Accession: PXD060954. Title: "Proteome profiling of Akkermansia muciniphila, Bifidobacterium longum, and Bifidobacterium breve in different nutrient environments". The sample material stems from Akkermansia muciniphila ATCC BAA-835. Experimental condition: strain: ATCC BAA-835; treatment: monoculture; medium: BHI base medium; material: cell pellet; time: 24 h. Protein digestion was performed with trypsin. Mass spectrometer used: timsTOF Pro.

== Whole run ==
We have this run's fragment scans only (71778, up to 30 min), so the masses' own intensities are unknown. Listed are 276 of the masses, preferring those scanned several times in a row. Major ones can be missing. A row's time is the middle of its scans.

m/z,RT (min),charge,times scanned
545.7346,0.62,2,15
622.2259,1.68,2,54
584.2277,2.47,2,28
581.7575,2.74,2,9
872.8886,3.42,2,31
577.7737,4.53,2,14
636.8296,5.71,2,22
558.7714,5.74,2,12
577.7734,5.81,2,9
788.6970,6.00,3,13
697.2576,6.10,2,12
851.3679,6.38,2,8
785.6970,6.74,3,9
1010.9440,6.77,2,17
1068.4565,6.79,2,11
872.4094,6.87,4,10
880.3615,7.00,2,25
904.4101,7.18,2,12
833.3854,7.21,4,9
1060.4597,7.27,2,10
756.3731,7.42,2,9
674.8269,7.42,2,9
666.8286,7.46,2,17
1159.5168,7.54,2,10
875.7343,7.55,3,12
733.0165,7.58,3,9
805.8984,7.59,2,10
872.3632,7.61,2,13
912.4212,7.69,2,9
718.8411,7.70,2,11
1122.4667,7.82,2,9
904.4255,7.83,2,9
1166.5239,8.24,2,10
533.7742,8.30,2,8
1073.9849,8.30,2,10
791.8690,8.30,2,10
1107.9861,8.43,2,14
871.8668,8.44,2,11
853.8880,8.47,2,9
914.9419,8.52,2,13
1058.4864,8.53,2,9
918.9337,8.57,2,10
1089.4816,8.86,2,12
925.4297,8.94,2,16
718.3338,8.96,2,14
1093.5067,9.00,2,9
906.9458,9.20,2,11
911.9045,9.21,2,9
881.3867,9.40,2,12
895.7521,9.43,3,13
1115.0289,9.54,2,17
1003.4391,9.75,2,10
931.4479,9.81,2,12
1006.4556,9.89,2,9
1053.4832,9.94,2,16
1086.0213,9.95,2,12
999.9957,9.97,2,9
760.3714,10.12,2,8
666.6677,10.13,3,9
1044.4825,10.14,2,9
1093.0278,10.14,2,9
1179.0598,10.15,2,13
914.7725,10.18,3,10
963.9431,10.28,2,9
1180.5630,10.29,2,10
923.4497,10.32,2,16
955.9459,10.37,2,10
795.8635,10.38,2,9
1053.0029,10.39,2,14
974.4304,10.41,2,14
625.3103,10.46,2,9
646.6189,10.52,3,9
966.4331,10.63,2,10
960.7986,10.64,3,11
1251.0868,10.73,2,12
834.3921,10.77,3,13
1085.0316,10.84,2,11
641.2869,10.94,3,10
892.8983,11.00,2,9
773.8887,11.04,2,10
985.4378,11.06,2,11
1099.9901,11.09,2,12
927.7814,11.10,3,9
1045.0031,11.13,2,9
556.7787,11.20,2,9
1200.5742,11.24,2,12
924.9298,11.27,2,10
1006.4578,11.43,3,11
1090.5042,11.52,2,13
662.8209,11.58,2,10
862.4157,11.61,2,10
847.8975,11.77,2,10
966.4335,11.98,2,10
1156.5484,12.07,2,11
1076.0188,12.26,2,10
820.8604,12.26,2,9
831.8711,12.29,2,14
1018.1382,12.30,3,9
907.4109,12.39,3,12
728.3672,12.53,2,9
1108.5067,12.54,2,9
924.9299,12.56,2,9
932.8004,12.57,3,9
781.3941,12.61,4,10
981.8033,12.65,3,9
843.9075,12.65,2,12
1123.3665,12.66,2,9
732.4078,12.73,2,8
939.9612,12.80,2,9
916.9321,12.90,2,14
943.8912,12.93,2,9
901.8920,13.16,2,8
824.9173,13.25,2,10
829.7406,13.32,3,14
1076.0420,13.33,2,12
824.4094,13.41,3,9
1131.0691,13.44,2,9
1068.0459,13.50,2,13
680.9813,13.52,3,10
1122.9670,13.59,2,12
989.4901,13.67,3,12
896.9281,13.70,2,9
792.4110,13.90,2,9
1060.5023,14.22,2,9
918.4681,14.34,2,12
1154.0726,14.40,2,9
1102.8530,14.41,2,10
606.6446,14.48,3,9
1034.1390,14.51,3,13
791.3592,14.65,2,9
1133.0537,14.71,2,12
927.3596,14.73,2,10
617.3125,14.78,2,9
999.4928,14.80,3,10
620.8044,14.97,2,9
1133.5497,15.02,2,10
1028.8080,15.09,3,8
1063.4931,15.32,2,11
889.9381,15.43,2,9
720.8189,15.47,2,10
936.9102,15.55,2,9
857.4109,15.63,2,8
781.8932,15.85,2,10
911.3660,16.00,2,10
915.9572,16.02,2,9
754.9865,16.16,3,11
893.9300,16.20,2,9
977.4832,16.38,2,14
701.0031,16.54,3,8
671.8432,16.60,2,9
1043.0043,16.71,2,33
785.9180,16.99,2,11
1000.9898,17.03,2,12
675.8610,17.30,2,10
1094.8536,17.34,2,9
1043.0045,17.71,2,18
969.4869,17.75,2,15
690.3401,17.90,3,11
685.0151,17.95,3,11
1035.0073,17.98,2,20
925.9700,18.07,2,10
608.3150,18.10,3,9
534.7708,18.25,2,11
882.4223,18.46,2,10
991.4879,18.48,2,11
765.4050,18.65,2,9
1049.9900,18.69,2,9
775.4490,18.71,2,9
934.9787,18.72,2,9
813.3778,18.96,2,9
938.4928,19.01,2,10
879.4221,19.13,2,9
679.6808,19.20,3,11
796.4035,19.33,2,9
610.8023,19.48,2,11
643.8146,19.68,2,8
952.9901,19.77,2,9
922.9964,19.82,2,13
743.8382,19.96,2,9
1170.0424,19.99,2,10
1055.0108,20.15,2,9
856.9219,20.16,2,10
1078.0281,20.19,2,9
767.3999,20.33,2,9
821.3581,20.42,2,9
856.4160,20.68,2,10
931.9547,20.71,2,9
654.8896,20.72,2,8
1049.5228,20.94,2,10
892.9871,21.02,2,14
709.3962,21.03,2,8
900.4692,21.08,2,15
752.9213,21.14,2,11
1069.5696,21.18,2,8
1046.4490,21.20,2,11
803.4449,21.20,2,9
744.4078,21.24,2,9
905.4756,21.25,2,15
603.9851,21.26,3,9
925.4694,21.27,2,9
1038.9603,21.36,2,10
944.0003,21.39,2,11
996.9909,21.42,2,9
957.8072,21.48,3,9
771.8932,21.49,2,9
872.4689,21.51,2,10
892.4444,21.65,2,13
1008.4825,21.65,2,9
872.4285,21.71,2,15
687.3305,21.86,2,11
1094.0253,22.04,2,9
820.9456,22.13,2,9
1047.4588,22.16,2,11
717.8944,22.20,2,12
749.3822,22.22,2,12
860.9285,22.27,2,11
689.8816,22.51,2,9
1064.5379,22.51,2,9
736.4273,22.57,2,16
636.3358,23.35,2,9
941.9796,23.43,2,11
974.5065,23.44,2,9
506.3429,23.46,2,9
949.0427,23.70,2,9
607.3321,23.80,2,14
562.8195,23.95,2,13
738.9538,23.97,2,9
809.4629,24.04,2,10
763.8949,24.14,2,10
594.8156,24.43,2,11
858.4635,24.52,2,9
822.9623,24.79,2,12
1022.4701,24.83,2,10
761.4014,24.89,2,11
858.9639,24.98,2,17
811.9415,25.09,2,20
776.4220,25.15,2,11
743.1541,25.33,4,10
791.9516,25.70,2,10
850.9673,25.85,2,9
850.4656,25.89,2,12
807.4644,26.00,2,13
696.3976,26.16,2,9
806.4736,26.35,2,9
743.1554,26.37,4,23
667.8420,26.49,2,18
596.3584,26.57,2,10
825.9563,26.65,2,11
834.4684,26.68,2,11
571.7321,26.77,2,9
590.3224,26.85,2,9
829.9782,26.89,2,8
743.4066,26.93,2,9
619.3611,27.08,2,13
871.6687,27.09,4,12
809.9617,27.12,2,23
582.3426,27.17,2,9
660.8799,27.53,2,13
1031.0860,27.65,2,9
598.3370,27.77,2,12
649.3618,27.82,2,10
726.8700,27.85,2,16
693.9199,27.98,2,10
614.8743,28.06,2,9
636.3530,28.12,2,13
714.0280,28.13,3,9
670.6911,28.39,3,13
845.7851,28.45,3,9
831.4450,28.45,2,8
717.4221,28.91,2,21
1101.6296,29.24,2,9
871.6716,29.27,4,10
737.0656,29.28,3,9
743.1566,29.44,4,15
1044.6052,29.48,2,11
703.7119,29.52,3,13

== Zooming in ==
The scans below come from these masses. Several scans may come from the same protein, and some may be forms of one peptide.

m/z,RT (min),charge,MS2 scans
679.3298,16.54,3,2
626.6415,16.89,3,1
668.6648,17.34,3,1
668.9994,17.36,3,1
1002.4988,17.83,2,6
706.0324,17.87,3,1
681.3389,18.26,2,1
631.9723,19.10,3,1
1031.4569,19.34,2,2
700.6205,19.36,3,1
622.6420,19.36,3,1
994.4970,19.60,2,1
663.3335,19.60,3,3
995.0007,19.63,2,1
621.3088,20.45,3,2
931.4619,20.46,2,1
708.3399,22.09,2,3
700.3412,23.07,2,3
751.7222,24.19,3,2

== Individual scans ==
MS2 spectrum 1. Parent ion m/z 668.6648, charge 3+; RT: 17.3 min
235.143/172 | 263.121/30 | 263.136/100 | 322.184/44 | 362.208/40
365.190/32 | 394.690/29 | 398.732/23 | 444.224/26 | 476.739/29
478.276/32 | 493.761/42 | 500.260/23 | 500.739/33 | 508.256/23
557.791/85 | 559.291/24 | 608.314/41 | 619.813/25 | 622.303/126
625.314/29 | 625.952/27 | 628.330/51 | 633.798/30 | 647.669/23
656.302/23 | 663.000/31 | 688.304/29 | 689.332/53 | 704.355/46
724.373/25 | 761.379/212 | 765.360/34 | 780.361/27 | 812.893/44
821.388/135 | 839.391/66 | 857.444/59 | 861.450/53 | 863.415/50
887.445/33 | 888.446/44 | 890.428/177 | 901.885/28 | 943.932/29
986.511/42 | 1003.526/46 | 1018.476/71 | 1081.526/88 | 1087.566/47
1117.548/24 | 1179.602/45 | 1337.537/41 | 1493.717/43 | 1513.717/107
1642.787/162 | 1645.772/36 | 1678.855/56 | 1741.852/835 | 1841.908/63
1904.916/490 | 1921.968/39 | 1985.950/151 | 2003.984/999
What it could be:
  VYVQHLM[Oxidation]VQEGEELWK: 0.99
Assigned peaks: y5 704.355, y6 761.379, y7 890.428, y8 1018.476, y9 1117.548, y11²⁺ 689.332, y13 1642.787, y14 1741.852, y15 1904.916, b2 263.136, b3 362.208, b7 887.445, b7²⁺ 444.224, b8 986.511, b8²⁺ 493.761, b9²⁺ 557.791, b10²⁺ 622.303, y8-H2O²⁺ 500.739, y13-H2O²⁺ 812.893, a2 235.143, parent-NH3³⁺ 663.000, parent 2003.984, internal-VQH 365.190, internal-VQHL 478.276

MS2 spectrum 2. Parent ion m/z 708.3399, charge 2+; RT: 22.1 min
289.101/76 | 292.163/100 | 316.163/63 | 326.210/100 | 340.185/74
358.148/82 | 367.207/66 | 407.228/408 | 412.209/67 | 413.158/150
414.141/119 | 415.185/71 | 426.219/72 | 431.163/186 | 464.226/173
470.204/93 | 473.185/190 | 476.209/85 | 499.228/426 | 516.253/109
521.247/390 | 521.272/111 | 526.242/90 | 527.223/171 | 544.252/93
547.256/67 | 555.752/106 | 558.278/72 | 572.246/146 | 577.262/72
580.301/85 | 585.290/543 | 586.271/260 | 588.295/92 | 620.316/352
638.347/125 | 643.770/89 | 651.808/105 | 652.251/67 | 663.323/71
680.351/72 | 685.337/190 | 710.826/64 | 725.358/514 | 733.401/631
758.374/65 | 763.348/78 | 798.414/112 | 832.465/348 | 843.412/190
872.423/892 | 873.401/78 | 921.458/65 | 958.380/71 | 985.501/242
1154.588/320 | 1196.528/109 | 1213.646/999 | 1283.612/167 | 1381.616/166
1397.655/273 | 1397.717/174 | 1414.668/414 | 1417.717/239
What it could be:
  GGNW[Oxidation]LFFGNPYK: 0.35
Assigned peaks: y3 407.228, y4 521.272, y6 725.358, y7 872.423, y8 985.501, b4 431.163, b5 544.252, y2-H2O 292.163, b4-H2O 413.158, b4-NH3 414.141, b5-H2O 526.242, b5-NH3 527.223, a5 516.253

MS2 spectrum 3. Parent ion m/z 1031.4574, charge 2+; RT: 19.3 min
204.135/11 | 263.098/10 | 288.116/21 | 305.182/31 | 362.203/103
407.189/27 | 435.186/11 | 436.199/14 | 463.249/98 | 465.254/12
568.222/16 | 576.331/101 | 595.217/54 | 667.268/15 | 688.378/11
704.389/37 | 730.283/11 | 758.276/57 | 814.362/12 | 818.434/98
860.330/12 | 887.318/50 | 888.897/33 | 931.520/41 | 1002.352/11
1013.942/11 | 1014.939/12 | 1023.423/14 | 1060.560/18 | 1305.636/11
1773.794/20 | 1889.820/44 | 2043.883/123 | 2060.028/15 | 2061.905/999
What it could be:
  ATDFC[Carbamidomethyl]YEDELNQLTGTGK: 0.99
Assigned peaks: y2 204.135, y3 305.182, y4 362.203, y5 463.249, y6 576.331, y7 704.389, y8 818.434, y9 931.520, y10 1060.560, y14²⁺ 814.362, y16 1889.820, b3 288.116, b4 435.186, b5 595.217, b6 758.276, b7 887.318, b8 1002.352, a4 407.189, a6 730.283, parent 2061.905

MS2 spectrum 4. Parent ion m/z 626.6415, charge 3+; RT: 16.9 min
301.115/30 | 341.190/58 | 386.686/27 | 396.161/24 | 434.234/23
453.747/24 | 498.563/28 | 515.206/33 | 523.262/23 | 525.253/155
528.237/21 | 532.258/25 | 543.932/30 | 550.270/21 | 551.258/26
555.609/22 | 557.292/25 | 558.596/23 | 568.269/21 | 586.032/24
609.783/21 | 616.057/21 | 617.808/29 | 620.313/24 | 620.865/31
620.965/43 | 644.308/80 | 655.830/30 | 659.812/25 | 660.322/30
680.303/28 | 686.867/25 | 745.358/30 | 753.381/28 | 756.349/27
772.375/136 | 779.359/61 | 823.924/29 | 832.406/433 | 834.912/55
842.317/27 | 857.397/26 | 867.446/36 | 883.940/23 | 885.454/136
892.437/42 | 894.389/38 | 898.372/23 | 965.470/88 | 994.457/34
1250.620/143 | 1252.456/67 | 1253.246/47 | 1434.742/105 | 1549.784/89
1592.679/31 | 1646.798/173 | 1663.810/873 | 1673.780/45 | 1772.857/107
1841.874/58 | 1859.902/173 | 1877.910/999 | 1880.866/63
What it could be:
  DVDNALHEVIQTW[Oxidation]GHK: 0.75
Assigned peaks: y3 341.190, y5 644.308, y6 772.375, y6²⁺ 386.686, y7 885.454, y9²⁺ 557.292, y10 1250.620, y12 1434.742, y14 1663.810, y14²⁺ 832.406, b5 515.206, b8 894.389, b11²⁺ 617.808, y4-H2O 525.253, y7-H2O 867.446, y14-NH3 1646.798, b12-NH3²⁺ 659.812, b15-H2O²⁺ 857.397, parent-NH3³⁺ 620.965, parent 1877.910

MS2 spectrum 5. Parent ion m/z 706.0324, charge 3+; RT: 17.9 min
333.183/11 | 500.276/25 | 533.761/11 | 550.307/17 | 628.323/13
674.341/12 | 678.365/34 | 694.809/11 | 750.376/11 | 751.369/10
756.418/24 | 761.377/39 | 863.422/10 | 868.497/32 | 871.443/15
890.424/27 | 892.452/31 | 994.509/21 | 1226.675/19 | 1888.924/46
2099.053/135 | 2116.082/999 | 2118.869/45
Compared with scan 1, this peptide measures about 112.10 Da heavier. The peaks in common include scan 1's y6 and y7. Moved by the same mass, divided by the ion's charge: that scan's b7²⁺ to 500.276 (b8²⁺ here), b10²⁺ to 678.365 (b11²⁺ here).
What it could be:
  KVYVQHLMVQEGEELWK: 0.99
Assigned peaks: y6 761.377, y7 890.424, y14²⁺ 863.422, y15 1888.924, y16²⁺ 994.509, b7 868.497, b8²⁺ 500.276, b10 1226.675, b11²⁺ 678.365, b15²⁺ 892.452, parent 2116.082

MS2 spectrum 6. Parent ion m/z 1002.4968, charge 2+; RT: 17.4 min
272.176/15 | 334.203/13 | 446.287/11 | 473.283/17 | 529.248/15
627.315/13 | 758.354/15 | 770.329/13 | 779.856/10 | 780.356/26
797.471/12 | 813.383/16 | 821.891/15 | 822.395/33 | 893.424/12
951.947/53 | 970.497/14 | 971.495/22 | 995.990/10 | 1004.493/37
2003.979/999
What it could be:
  VYVQHLM[Oxidation]VQEGEELWK: 0.60
Assigned peaks: y13²⁺ 821.891, b5 627.315, b13²⁺ 779.856, y13-NH3²⁺ 813.383, parent-CH4SO²⁺ 970.497, parent 2003.979

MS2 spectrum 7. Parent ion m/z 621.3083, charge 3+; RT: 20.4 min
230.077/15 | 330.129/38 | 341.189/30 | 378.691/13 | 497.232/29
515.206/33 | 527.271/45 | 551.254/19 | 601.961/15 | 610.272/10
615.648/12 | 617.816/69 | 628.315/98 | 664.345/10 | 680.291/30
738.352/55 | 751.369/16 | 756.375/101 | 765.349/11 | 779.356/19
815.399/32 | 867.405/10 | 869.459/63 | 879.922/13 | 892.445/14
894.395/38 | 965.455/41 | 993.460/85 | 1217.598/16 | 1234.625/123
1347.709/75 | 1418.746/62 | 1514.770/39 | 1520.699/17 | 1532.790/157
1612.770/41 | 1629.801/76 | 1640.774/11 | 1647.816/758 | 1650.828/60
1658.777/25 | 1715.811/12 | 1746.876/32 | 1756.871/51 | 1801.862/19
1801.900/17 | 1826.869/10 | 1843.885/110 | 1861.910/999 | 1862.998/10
What it could be:
  DVDNALHEVIQTWGHK: 0.99
Assigned peaks: y3 341.189, y4 527.271, y5 628.315, y6 756.375, y6²⁺ 378.691, y7 869.459, y11 1347.709, y12 1418.746, y13 1532.790, y14 1647.816, y15 1746.876, b3 330.129, b5 515.206, b7 765.349, b8 894.395, b9 993.460, b9²⁺ 497.232, b15 1715.811, y13-H2O 1514.770, y14-H2O 1629.801, y14-H2O²⁺ 815.399, b6-H2O 610.272, parent 1861.910, internal-DN 230.077

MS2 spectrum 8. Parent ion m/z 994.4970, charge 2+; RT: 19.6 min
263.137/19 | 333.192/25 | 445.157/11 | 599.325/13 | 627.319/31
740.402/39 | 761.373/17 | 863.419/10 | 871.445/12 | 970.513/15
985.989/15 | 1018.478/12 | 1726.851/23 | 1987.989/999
Relative to scan 1, the neutral mass is about 15.99 Da lighter. Recurring here: that scan's b2, y6 and y8. Moved by the same mass: that scan's b7 to 871.445, b8 to 970.513.
What it could be:
  VYVQHLMVQEGEELWK: 0.90
Assigned peaks: y2 333.192, y6 761.373, y8 1018.478, y14²⁺ 863.419, b2 263.137, b5 627.319, b6 740.402, b7 871.445, b8 970.513, a5 599.325, parent-NH3²⁺ 985.989, parent 1987.989

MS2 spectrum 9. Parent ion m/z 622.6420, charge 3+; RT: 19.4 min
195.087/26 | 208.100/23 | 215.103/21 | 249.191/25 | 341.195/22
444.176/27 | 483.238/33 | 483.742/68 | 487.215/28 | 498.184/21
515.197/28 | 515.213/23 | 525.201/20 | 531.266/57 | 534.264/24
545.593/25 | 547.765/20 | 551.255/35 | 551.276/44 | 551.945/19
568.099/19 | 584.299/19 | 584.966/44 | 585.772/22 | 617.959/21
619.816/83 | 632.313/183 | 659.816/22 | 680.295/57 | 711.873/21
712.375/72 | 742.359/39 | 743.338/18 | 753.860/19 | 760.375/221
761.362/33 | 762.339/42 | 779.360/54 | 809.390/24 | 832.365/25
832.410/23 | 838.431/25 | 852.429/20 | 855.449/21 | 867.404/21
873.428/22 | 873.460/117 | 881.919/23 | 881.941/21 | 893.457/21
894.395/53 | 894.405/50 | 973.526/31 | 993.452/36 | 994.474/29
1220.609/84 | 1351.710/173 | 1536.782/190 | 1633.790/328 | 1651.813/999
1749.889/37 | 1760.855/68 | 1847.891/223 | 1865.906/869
Compared with scan 7, this peptide measures about 4.00 Da heavier. Shared peaks include that scan's b5, b8, b9 and y3. Shifted by that mass: that scan's y4 to 531.266, y5 to 632.313, y6 to 760.375, y7 to 873.460, y11 to 1351.710.
What it could be:
  DVDNALHEVIQTW[Trp->Kynurenin]GHK: 0.90
Assigned peaks: y3 341.195, y4 531.266, y5 632.313, y6 760.375, y7 873.460, y10²⁺ 619.816, y11 1351.710, y12²⁺ 711.873, y13 1536.782, y14 1651.813, y14³⁺ 551.276, y15³⁺ 584.299, b2 215.103, b4 444.176, b5 515.213, b8 894.395, b9 993.452, y6-H2O 742.359, y6-NH3 743.338, y7-H2O 855.449, y10-H2O 1220.609, y14-H2O 1633.790, b5-NH3 498.184, b12-NH3²⁺ 659.816, a5 487.215, parent 1865.906, internal-GH 195.087

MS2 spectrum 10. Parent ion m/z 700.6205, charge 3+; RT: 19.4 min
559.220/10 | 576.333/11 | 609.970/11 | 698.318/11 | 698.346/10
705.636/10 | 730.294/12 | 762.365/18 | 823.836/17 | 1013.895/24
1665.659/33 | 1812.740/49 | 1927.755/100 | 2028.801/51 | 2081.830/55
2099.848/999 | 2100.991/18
What it could be:
  ATDFC[Carbamidomethyl]YEDELNQLTGTGK plus a calcium ion in place of two protons (+37.947 Da), site not determined: 0.40
Assigned peaks: y6 576.333, y14 1665.659, y15 1812.740, y16 1927.755, y17 2028.801, parent 2099.848

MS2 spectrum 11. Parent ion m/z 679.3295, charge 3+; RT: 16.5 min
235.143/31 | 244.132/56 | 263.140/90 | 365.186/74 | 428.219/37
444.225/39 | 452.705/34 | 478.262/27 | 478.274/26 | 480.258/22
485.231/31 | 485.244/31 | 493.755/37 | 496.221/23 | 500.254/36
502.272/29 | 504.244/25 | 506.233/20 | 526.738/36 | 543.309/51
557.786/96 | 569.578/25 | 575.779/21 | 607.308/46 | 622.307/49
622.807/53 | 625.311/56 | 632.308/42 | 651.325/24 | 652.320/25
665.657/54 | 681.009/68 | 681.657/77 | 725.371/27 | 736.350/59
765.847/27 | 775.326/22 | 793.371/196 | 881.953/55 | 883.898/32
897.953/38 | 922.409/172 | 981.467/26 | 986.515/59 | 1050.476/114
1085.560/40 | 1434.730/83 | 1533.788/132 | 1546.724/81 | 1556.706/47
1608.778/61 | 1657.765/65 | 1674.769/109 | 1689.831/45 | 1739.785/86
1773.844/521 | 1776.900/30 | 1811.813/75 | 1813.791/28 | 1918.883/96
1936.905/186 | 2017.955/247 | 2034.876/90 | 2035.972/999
Relative to scan 1, this peptide measures about 31.99 Da heavier. Recurring here: that scan's b2, b7²⁺, b8, b8²⁺, b9²⁺ and b10²⁺. Shifted by that mass: scan 1's y5 to 736.350, y6 to 793.371, y7 to 922.409, y8 to 1050.476, y13 to 1674.769.
What it could be:
  VYVQHLM[Oxidation]VQEGEELW[Dioxidation]K: 0.85
Assigned peaks: y2 365.186, y3 478.262, y4 607.308, y5 736.350, y6 793.371, y7 922.409, y8 1050.476, y12 1546.724, y13 1674.769, y14 1773.844, y15 1936.905, b2 263.140, b7²⁺ 444.225, b8 986.515, b8²⁺ 493.755, b9²⁺ 557.786, b10²⁺ 622.307, y7-H2O²⁺ 452.705, y13-NH3 1657.765, y15-H2O 1918.883, b8-NH3²⁺ 485.244, a2 235.143, parent 2035.972, internal-VQHL 478.274, b10²⁺ M+1 622.807

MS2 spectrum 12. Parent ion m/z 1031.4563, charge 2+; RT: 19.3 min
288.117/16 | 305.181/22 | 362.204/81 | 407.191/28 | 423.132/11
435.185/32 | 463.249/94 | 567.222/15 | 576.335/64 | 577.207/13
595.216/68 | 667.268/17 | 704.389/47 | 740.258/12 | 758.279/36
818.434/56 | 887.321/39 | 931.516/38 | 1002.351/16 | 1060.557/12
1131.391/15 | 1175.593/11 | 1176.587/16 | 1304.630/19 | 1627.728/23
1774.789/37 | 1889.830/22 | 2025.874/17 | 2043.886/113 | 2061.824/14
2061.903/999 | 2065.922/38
Same precursor as scan 3 and at about the same time. Shared peaks include scan 3's y4, y5, y6, y7, y8, y9, y10 and y16.
What it could be:
  ATDFC[Carbamidomethyl]YEDELNQLTGTGK: 0.99
Assigned peaks: y3 305.181, y4 362.204, y5 463.249, y6 576.335, y7 704.389, y8 818.434, y9 931.516, y10 1060.557, y11 1175.593, y12 1304.630, y14 1627.728, y15 1774.789, y16 1889.830, b3 288.117, b4 435.185, b5 595.216, b6 758.279, b7 887.321, b8 1002.351, b9 1131.391, b5-H2O 577.207, a4 407.191, a5 567.222, parent 2061.903, internal-DFC[Carbamidomethyl] 423.132

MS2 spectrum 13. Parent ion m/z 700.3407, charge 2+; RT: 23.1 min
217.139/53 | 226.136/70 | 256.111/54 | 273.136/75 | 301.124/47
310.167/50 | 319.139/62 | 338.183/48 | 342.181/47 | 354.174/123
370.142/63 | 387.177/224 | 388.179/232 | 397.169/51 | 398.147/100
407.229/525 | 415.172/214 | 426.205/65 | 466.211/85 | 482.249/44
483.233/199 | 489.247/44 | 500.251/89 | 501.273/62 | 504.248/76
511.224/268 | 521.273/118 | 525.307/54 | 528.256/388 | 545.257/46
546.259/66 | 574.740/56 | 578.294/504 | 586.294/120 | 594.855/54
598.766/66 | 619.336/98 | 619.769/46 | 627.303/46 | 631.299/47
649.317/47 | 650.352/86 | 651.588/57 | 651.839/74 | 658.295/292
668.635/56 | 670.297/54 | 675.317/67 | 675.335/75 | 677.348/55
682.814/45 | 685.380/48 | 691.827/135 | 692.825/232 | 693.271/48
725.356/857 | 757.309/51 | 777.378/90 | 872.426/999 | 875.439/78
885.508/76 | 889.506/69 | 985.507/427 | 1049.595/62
What it could be:
  GGNWLFFGNPYK: 0.99
Assigned peaks: y3 407.229, y4 521.273, y5 578.294, y6 725.356, y7 872.426, y8 985.507, y9²⁺ 586.294, b4 415.172, b5 528.256, b6 675.317, y4-NH3 504.248, b4-H2O 397.169, b4-NH3 398.147, b5-NH3 511.224, b6-NH3 658.295, a4 387.177, parent-NH3²⁺ 691.827, internal-FGN 319.139

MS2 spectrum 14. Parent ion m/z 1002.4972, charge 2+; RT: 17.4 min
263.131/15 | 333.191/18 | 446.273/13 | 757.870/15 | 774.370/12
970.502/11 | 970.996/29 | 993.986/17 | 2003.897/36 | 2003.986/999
What it could be:
  VYVQHLM[Oxidation]VQEGEELWK: 0.60
Assigned peaks: y2 333.191, y3 446.273, y12²⁺ 757.870, parent-CH4SO²⁺ 970.502, parent-NH3²⁺ 993.986, parent 2003.986

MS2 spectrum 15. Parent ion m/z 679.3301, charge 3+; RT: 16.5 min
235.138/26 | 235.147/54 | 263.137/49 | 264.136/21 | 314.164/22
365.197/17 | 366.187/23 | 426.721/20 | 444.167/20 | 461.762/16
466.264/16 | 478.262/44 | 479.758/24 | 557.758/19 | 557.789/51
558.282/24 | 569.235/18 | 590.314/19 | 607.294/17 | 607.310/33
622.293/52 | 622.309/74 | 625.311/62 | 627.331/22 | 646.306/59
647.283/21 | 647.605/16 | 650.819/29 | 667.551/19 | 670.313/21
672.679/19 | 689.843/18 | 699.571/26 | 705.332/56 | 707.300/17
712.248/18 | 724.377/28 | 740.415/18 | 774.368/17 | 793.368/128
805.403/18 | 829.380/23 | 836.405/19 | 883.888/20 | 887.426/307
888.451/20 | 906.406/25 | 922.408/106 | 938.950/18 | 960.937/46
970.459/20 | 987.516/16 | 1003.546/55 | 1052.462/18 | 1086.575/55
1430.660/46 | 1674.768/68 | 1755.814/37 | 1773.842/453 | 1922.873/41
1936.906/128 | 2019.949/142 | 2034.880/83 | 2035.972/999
The same precursor as scan 11 and at about the same time. Shared peaks include scan 11's b10²⁺, y3, y4, y6, y7, y13, y14 and y15.
What it could be:
  VYVQHLM[Oxidation]VQEGEELW[Dioxidation]K: 0.85
Assigned peaks: y3 478.262, y4 607.310, y6 793.368, y7 922.408, y11²⁺ 705.332, y13 1674.768, y14 1773.842, y14²⁺ 887.426, y15 1936.906, y15³⁺ 646.306, b2 263.137, b5 627.331, b5²⁺ 314.164, b6 740.415, b9²⁺ 557.789, b10²⁺ 622.309, b11²⁺ 650.819, b14²⁺ 836.405, y13-NH3²⁺ 829.380, y14-H2O 1755.814, a2 235.147, parent 2035.972

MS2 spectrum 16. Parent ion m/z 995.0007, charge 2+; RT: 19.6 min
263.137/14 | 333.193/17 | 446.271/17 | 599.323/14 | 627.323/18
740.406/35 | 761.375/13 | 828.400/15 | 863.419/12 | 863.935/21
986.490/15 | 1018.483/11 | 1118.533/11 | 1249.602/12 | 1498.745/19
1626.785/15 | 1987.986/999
What it could be:
  VYVQHLMVQEGEELWK isolated at M+1: 0.90
Assigned peaks: y2 333.193, y3 446.271, y6 761.375, y8 1018.483, y12 1498.745, y13 1626.785, y14²⁺ 863.419, b2 263.137, b5 627.323, b6 740.406, b14²⁺ 828.400, a5 599.323, parent 1987.986

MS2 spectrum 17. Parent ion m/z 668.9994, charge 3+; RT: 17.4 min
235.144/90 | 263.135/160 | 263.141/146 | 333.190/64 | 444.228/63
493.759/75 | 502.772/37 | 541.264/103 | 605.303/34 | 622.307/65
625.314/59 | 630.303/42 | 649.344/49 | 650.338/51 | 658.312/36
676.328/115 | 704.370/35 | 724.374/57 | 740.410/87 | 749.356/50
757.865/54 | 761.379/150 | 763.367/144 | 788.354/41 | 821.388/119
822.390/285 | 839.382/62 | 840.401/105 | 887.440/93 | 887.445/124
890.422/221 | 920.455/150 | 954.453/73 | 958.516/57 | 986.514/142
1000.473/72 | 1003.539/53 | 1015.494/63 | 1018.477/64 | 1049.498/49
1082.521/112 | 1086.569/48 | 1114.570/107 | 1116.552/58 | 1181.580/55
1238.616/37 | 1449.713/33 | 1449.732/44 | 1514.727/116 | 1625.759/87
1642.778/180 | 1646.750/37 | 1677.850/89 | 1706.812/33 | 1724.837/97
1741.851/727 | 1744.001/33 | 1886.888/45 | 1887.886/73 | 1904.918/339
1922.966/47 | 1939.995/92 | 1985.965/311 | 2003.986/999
What it could be:
  VYVQHLM[Oxidation]VQEGEELWK isolated at M+1: 0.99
Assigned peaks: y2 333.190, y5 704.370, y6 761.379, y7 890.422, y8 1018.477, y12 1514.727, y12²⁺ 757.865, y13 1642.778, y14 1741.851, y15 1904.918, b2 263.141, b6 740.410, b7 887.445, b7²⁺ 444.228, b8 986.514, b8²⁺ 493.759, b9 1114.570, b10²⁺ 622.307, y8-H2O 1000.473, y12-NH3²⁺ 749.356, y13-NH3 1625.759, y14-CH4SO 1677.850, y14-NH3 1724.837, y15-H2O 1886.888, y15-NH3 1887.886, b15-H2O²⁺ 920.455, a2 235.144, a8 958.516, a9 1086.569, parent 2003.986

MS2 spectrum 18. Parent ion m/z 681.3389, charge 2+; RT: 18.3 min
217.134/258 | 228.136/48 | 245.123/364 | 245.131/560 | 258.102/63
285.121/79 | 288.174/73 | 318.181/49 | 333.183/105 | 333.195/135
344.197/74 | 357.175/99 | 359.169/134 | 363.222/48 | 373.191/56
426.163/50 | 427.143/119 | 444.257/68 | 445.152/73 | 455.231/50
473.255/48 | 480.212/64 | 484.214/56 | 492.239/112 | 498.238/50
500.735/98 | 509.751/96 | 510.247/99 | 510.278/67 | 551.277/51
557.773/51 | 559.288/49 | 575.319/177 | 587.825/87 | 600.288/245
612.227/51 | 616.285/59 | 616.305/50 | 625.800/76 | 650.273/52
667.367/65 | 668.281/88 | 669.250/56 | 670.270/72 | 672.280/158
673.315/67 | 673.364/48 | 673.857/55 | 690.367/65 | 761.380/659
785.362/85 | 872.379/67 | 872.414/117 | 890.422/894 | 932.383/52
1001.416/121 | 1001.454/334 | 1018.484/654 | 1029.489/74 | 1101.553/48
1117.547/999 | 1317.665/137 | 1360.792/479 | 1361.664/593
Against scan 8, this peptide measures about 626.32 Da lighter. Shared peaks include that scan's y2, y6 and y8. Moved by the same mass: scan 8's b7 to 245.131 (b2 here), b8 to 344.197 (b3 here).
What it could be:
  LMVQEGEELWK: 0.99
Assigned peaks: y2 333.195, y4 575.319, y6 761.380, y7 890.422, y8 1018.484, y8²⁺ 509.751, y9 1117.547, y9²⁺ 559.288, b2 245.131, b3 344.197, b9 1029.489, y7-H2O 872.414, y8-NH3 1001.454, y8-H2O²⁺ 500.735, y10-NH3²⁺ 616.285, b4-NH3 455.231, a2 217.134, parent 1361.664, internal-VQE 357.175, internal-EGEE 445.152

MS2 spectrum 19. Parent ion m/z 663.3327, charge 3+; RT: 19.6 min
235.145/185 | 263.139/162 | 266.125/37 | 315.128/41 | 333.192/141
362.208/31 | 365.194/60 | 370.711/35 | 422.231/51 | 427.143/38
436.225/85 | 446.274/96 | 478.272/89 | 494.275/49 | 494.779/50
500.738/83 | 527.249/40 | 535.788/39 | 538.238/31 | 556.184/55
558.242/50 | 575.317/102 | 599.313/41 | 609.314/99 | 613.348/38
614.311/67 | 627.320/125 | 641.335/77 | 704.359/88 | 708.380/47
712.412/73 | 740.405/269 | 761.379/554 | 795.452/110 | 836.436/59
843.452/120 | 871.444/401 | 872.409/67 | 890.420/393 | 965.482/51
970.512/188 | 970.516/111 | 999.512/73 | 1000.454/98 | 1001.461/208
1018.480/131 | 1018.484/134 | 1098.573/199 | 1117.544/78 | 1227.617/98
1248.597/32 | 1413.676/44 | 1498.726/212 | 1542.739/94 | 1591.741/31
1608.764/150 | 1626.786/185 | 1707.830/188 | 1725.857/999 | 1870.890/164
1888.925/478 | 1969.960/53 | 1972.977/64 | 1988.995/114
Same neutral mass as scan 8, in a different charge state and at about the same time. Recurring here: scan 8's b2, b5, b6, b7, b8, y2, y6 and y8.
What it could be:
  VYVQHLMVQEGEELWK: 0.99
Assigned peaks: y2 333.192, y3 446.274, y4 575.317, y5 704.359, y6 761.379, y7 890.420, y8 1018.484, y9 1117.544, y10 1248.597, y12 1498.726, y13 1626.786, y14 1725.857, y15 1888.925, b2 263.139, b3 362.208, b5 627.320, b6 740.405, b6²⁺ 370.711, b7 871.444, b7²⁺ 436.225, b8 970.516, b9 1098.573, b10 1227.617, b10²⁺ 614.311, b12 1413.676, b13 1542.739, y7-H2O 872.409, y8-NH3 1001.461, y8-H2O²⁺ 500.738, y13-H2O 1608.764, y14-H2O 1707.830, y15-H2O 1870.890, b5-H2O 609.314, a2 235.145, a6 712.412, a7 843.452, internal-QH 266.125, internal-QEG 315.128, internal-VQH 365.194, internal-VQHL 478.272

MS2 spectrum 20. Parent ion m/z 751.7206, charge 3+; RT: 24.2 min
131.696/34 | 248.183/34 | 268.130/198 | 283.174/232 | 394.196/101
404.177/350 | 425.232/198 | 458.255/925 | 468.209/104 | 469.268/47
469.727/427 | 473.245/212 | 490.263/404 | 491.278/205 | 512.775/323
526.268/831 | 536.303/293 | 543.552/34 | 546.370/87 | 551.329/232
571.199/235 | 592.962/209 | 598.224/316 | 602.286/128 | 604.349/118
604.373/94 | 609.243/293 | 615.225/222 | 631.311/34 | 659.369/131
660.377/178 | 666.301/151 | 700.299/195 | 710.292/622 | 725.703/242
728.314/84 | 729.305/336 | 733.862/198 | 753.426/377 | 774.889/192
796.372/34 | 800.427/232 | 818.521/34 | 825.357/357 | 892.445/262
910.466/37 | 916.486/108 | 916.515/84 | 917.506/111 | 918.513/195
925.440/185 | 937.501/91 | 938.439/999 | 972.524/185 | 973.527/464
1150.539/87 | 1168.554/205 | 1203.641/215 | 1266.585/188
What it could be:
  LPEDGDTPIIMVGPGTGIAPFR: 0.90
Assigned peaks: y6 660.377, y9²⁺ 458.255, y10 972.524, y11²⁺ 536.303, b7 728.314, b8 825.357, b9 938.439, y4-NH3 473.245, y8-H2O 800.427, b6-H2O 609.243, b7-H2O 710.292, internal-PEDGDT 615.225

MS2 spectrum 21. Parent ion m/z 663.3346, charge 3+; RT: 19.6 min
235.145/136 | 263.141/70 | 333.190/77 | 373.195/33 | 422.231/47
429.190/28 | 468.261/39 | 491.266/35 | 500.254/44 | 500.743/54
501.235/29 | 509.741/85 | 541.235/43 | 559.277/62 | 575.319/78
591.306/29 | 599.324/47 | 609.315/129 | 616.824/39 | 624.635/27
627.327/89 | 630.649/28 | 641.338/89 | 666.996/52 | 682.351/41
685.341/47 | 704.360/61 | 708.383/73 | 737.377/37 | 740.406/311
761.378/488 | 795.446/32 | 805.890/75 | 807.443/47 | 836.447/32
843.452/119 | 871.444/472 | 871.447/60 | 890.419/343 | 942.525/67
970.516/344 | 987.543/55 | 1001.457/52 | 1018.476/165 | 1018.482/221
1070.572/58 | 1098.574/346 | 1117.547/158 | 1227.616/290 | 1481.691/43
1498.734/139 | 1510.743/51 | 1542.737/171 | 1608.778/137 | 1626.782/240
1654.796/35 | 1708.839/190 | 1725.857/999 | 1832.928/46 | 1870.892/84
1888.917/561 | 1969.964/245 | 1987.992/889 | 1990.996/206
The same neutral mass as scan 8, in a different charge state and at about the same time. Shared peaks include that scan's b2, b5, b6, b7, b8, y2, y6 and y8.
What it could be:
  VYVQHLMVQEGEELWK: 0.99
Assigned peaks: y2 333.190, y4 575.319, y5 704.360, y6 761.378, y7 890.419, y8 1018.482, y8²⁺ 509.741, y9 1117.547, y9²⁺ 559.277, y12 1498.734, y13 1626.782, y14 1725.857, y15 1888.917, b2 263.141, b5 627.327, b6 740.406, b7 871.447, b8 970.516, b9 1098.574, b10 1227.616, b13 1542.737, y8-NH3 1001.457, y8-H2O²⁺ 500.743, y8-NH3²⁺ 501.235, y12-NH3 1481.691, y13-H2O 1608.778, y14-NH3 1708.839, y15-H2O 1870.892, b5-H2O 609.315, a2 235.145, a5 599.324, a7 843.452, a8 942.525, a9 1070.572, parent 1987.992

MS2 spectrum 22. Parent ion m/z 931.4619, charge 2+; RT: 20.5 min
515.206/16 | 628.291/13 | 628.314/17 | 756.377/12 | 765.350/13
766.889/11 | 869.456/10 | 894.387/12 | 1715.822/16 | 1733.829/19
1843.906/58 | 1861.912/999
Same neutral mass as scan 7, in a different charge state and at about the same time. Shared peaks include that scan's b5, b7, b8, b15, y5, y6 and y7.
What it could be:
  DVDNALHEVIQTWGHK: 0.90
Assigned peaks: y5 628.314, y6 756.377, y7 869.456, y13²⁺ 766.889, b5 515.206, b6 628.291, b7 765.350, b8 894.387, b15 1715.822, parent 1861.912

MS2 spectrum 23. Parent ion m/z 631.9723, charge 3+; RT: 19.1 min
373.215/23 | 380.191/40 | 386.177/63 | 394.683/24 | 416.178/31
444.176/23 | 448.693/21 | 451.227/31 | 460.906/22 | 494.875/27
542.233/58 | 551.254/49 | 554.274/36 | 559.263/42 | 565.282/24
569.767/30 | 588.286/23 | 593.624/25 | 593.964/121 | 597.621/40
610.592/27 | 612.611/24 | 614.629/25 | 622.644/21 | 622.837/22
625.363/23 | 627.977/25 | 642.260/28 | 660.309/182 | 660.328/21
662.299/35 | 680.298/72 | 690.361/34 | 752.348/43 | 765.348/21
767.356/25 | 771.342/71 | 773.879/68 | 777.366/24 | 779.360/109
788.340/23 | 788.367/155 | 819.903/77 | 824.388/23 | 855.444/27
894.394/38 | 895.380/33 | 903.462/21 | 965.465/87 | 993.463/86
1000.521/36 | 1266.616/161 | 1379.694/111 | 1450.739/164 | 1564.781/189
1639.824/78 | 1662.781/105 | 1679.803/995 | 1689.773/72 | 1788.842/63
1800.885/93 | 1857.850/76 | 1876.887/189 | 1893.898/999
Against scan 22, the neutral mass is about 31.99 Da heavier. The peaks in common include scan 22's b7 and b8. Moved by the same mass: that scan's y5 to 660.309, y6 to 788.367.
What it could be:
  DVDNALHEVIQTW[Dioxidation]GHK: 0.85
Assigned peaks: y4 559.263, y5 660.309, y6 788.367, y6²⁺ 394.683, y7²⁺ 451.227, y8 1000.521, y9²⁺ 565.282, y10 1266.616, y11 1379.694, y11²⁺ 690.361, y12 1450.739, y13 1564.781, y14 1679.803, b4 444.176, b7 765.348, b8 894.394, b9 993.463, b13²⁺ 777.366, y4-NH3 542.233, y6-NH3 771.342, y6-NH3²⁺ 386.177, y13-H2O²⁺ 773.879, y14-NH3 1662.781, a4 416.178, a9 965.465, parent 1893.898, internal-LHE 380.191

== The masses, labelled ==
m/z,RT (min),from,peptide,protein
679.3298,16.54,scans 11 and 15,VYVQHLM[Oxidation]VQEGEELW[Dioxidation]K,assimilatory sulfite reductase (NADPH) (B2UPJ1)
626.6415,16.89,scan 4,DVDNALHEVIQTW[Oxidation]GHK (uncertain),"assimilatory sulfite reductase (NADPH) (B2UPJ1), if the peptide is right"
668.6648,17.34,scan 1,VYVQHLM[Oxidation]VQEGEELWK,assimilatory sulfite reductase (NADPH) (B2UPJ1)
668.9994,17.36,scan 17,VYVQHLM[Oxidation]VQEGEELWK isolated at M+1,assimilatory sulfite reductase (NADPH) (B2UPJ1)
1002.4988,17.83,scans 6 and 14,VYVQHLM[Oxidation]VQEGEELWK (uncertain),"assimilatory sulfite reductase (NADPH) (B2UPJ1), if the peptide is right"
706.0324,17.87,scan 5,KVYVQHLMVQEGEELWK,assimilatory sulfite reductase (NADPH) (B2UPJ1)
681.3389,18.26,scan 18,LMVQEGEELWK,assimilatory sulfite reductase (NADPH) (B2UPJ1)
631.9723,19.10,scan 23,DVDNALHEVIQTW[Dioxidation]GHK,assimilatory sulfite reductase (NADPH) (B2UPJ1)
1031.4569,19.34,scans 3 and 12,ATDFC[Carbamidomethyl]YEDELNQLTGTGK,assimilatory sulfite reductase (NADPH) (B2UPJ1)
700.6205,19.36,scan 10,ATDFC[Carbamidomethyl]YEDELNQLTGTGK + a calcium ion in place of two protons (+37.947 Da) (site open) (only a guess),"assimilatory sulfite reductase (NADPH) (B2UPJ1), if the peptide is right"
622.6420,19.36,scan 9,DVDNALHEVIQTW[Trp->Kynurenin]GHK,assimilatory sulfite reductase (NADPH) (B2UPJ1)
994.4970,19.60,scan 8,VYVQHLMVQEGEELWK,assimilatory sulfite reductase (NADPH) (B2UPJ1)
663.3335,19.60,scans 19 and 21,VYVQHLMVQEGEELWK,assimilatory sulfite reductase (NADPH) (B2UPJ1)
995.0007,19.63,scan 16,VYVQHLMVQEGEELWK isolated at M+1,assimilatory sulfite reductase (NADPH) (B2UPJ1)
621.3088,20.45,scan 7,DVDNALHEVIQTWGHK,assimilatory sulfite reductase (NADPH) (B2UPJ1)
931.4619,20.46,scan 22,DVDNALHEVIQTWGHK,assimilatory sulfite reductase (NADPH) (B2UPJ1)
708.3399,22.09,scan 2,GGNW[Oxidation]LFFGNPYK (only a guess),"assimilatory sulfite reductase (NADPH) (B2UPJ1), if the peptide is right"
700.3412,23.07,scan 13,GGNWLFFGNPYK,assimilatory sulfite reductase (NADPH) (B2UPJ1)
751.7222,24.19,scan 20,LPEDGDTPIIMVGPGTGIAPFR,assimilatory sulfite reductase (NADPH) (B2UPJ1)

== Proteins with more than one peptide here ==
- Scans 1, 3, 5, 7, 8, 9, 11, 12, 13, 15, 16, 17, 18, 19, 20, 21, 22 and 23: 7 peptides of assimilatory sulfite reductase (NADPH) (Amuc_0631, B2UPJ1). These scans cover residues 225-246, 259-288, 302-318 and 338-353 of its 376 residues. Scans 2, 4, 6, 10 and 14 may belong here too.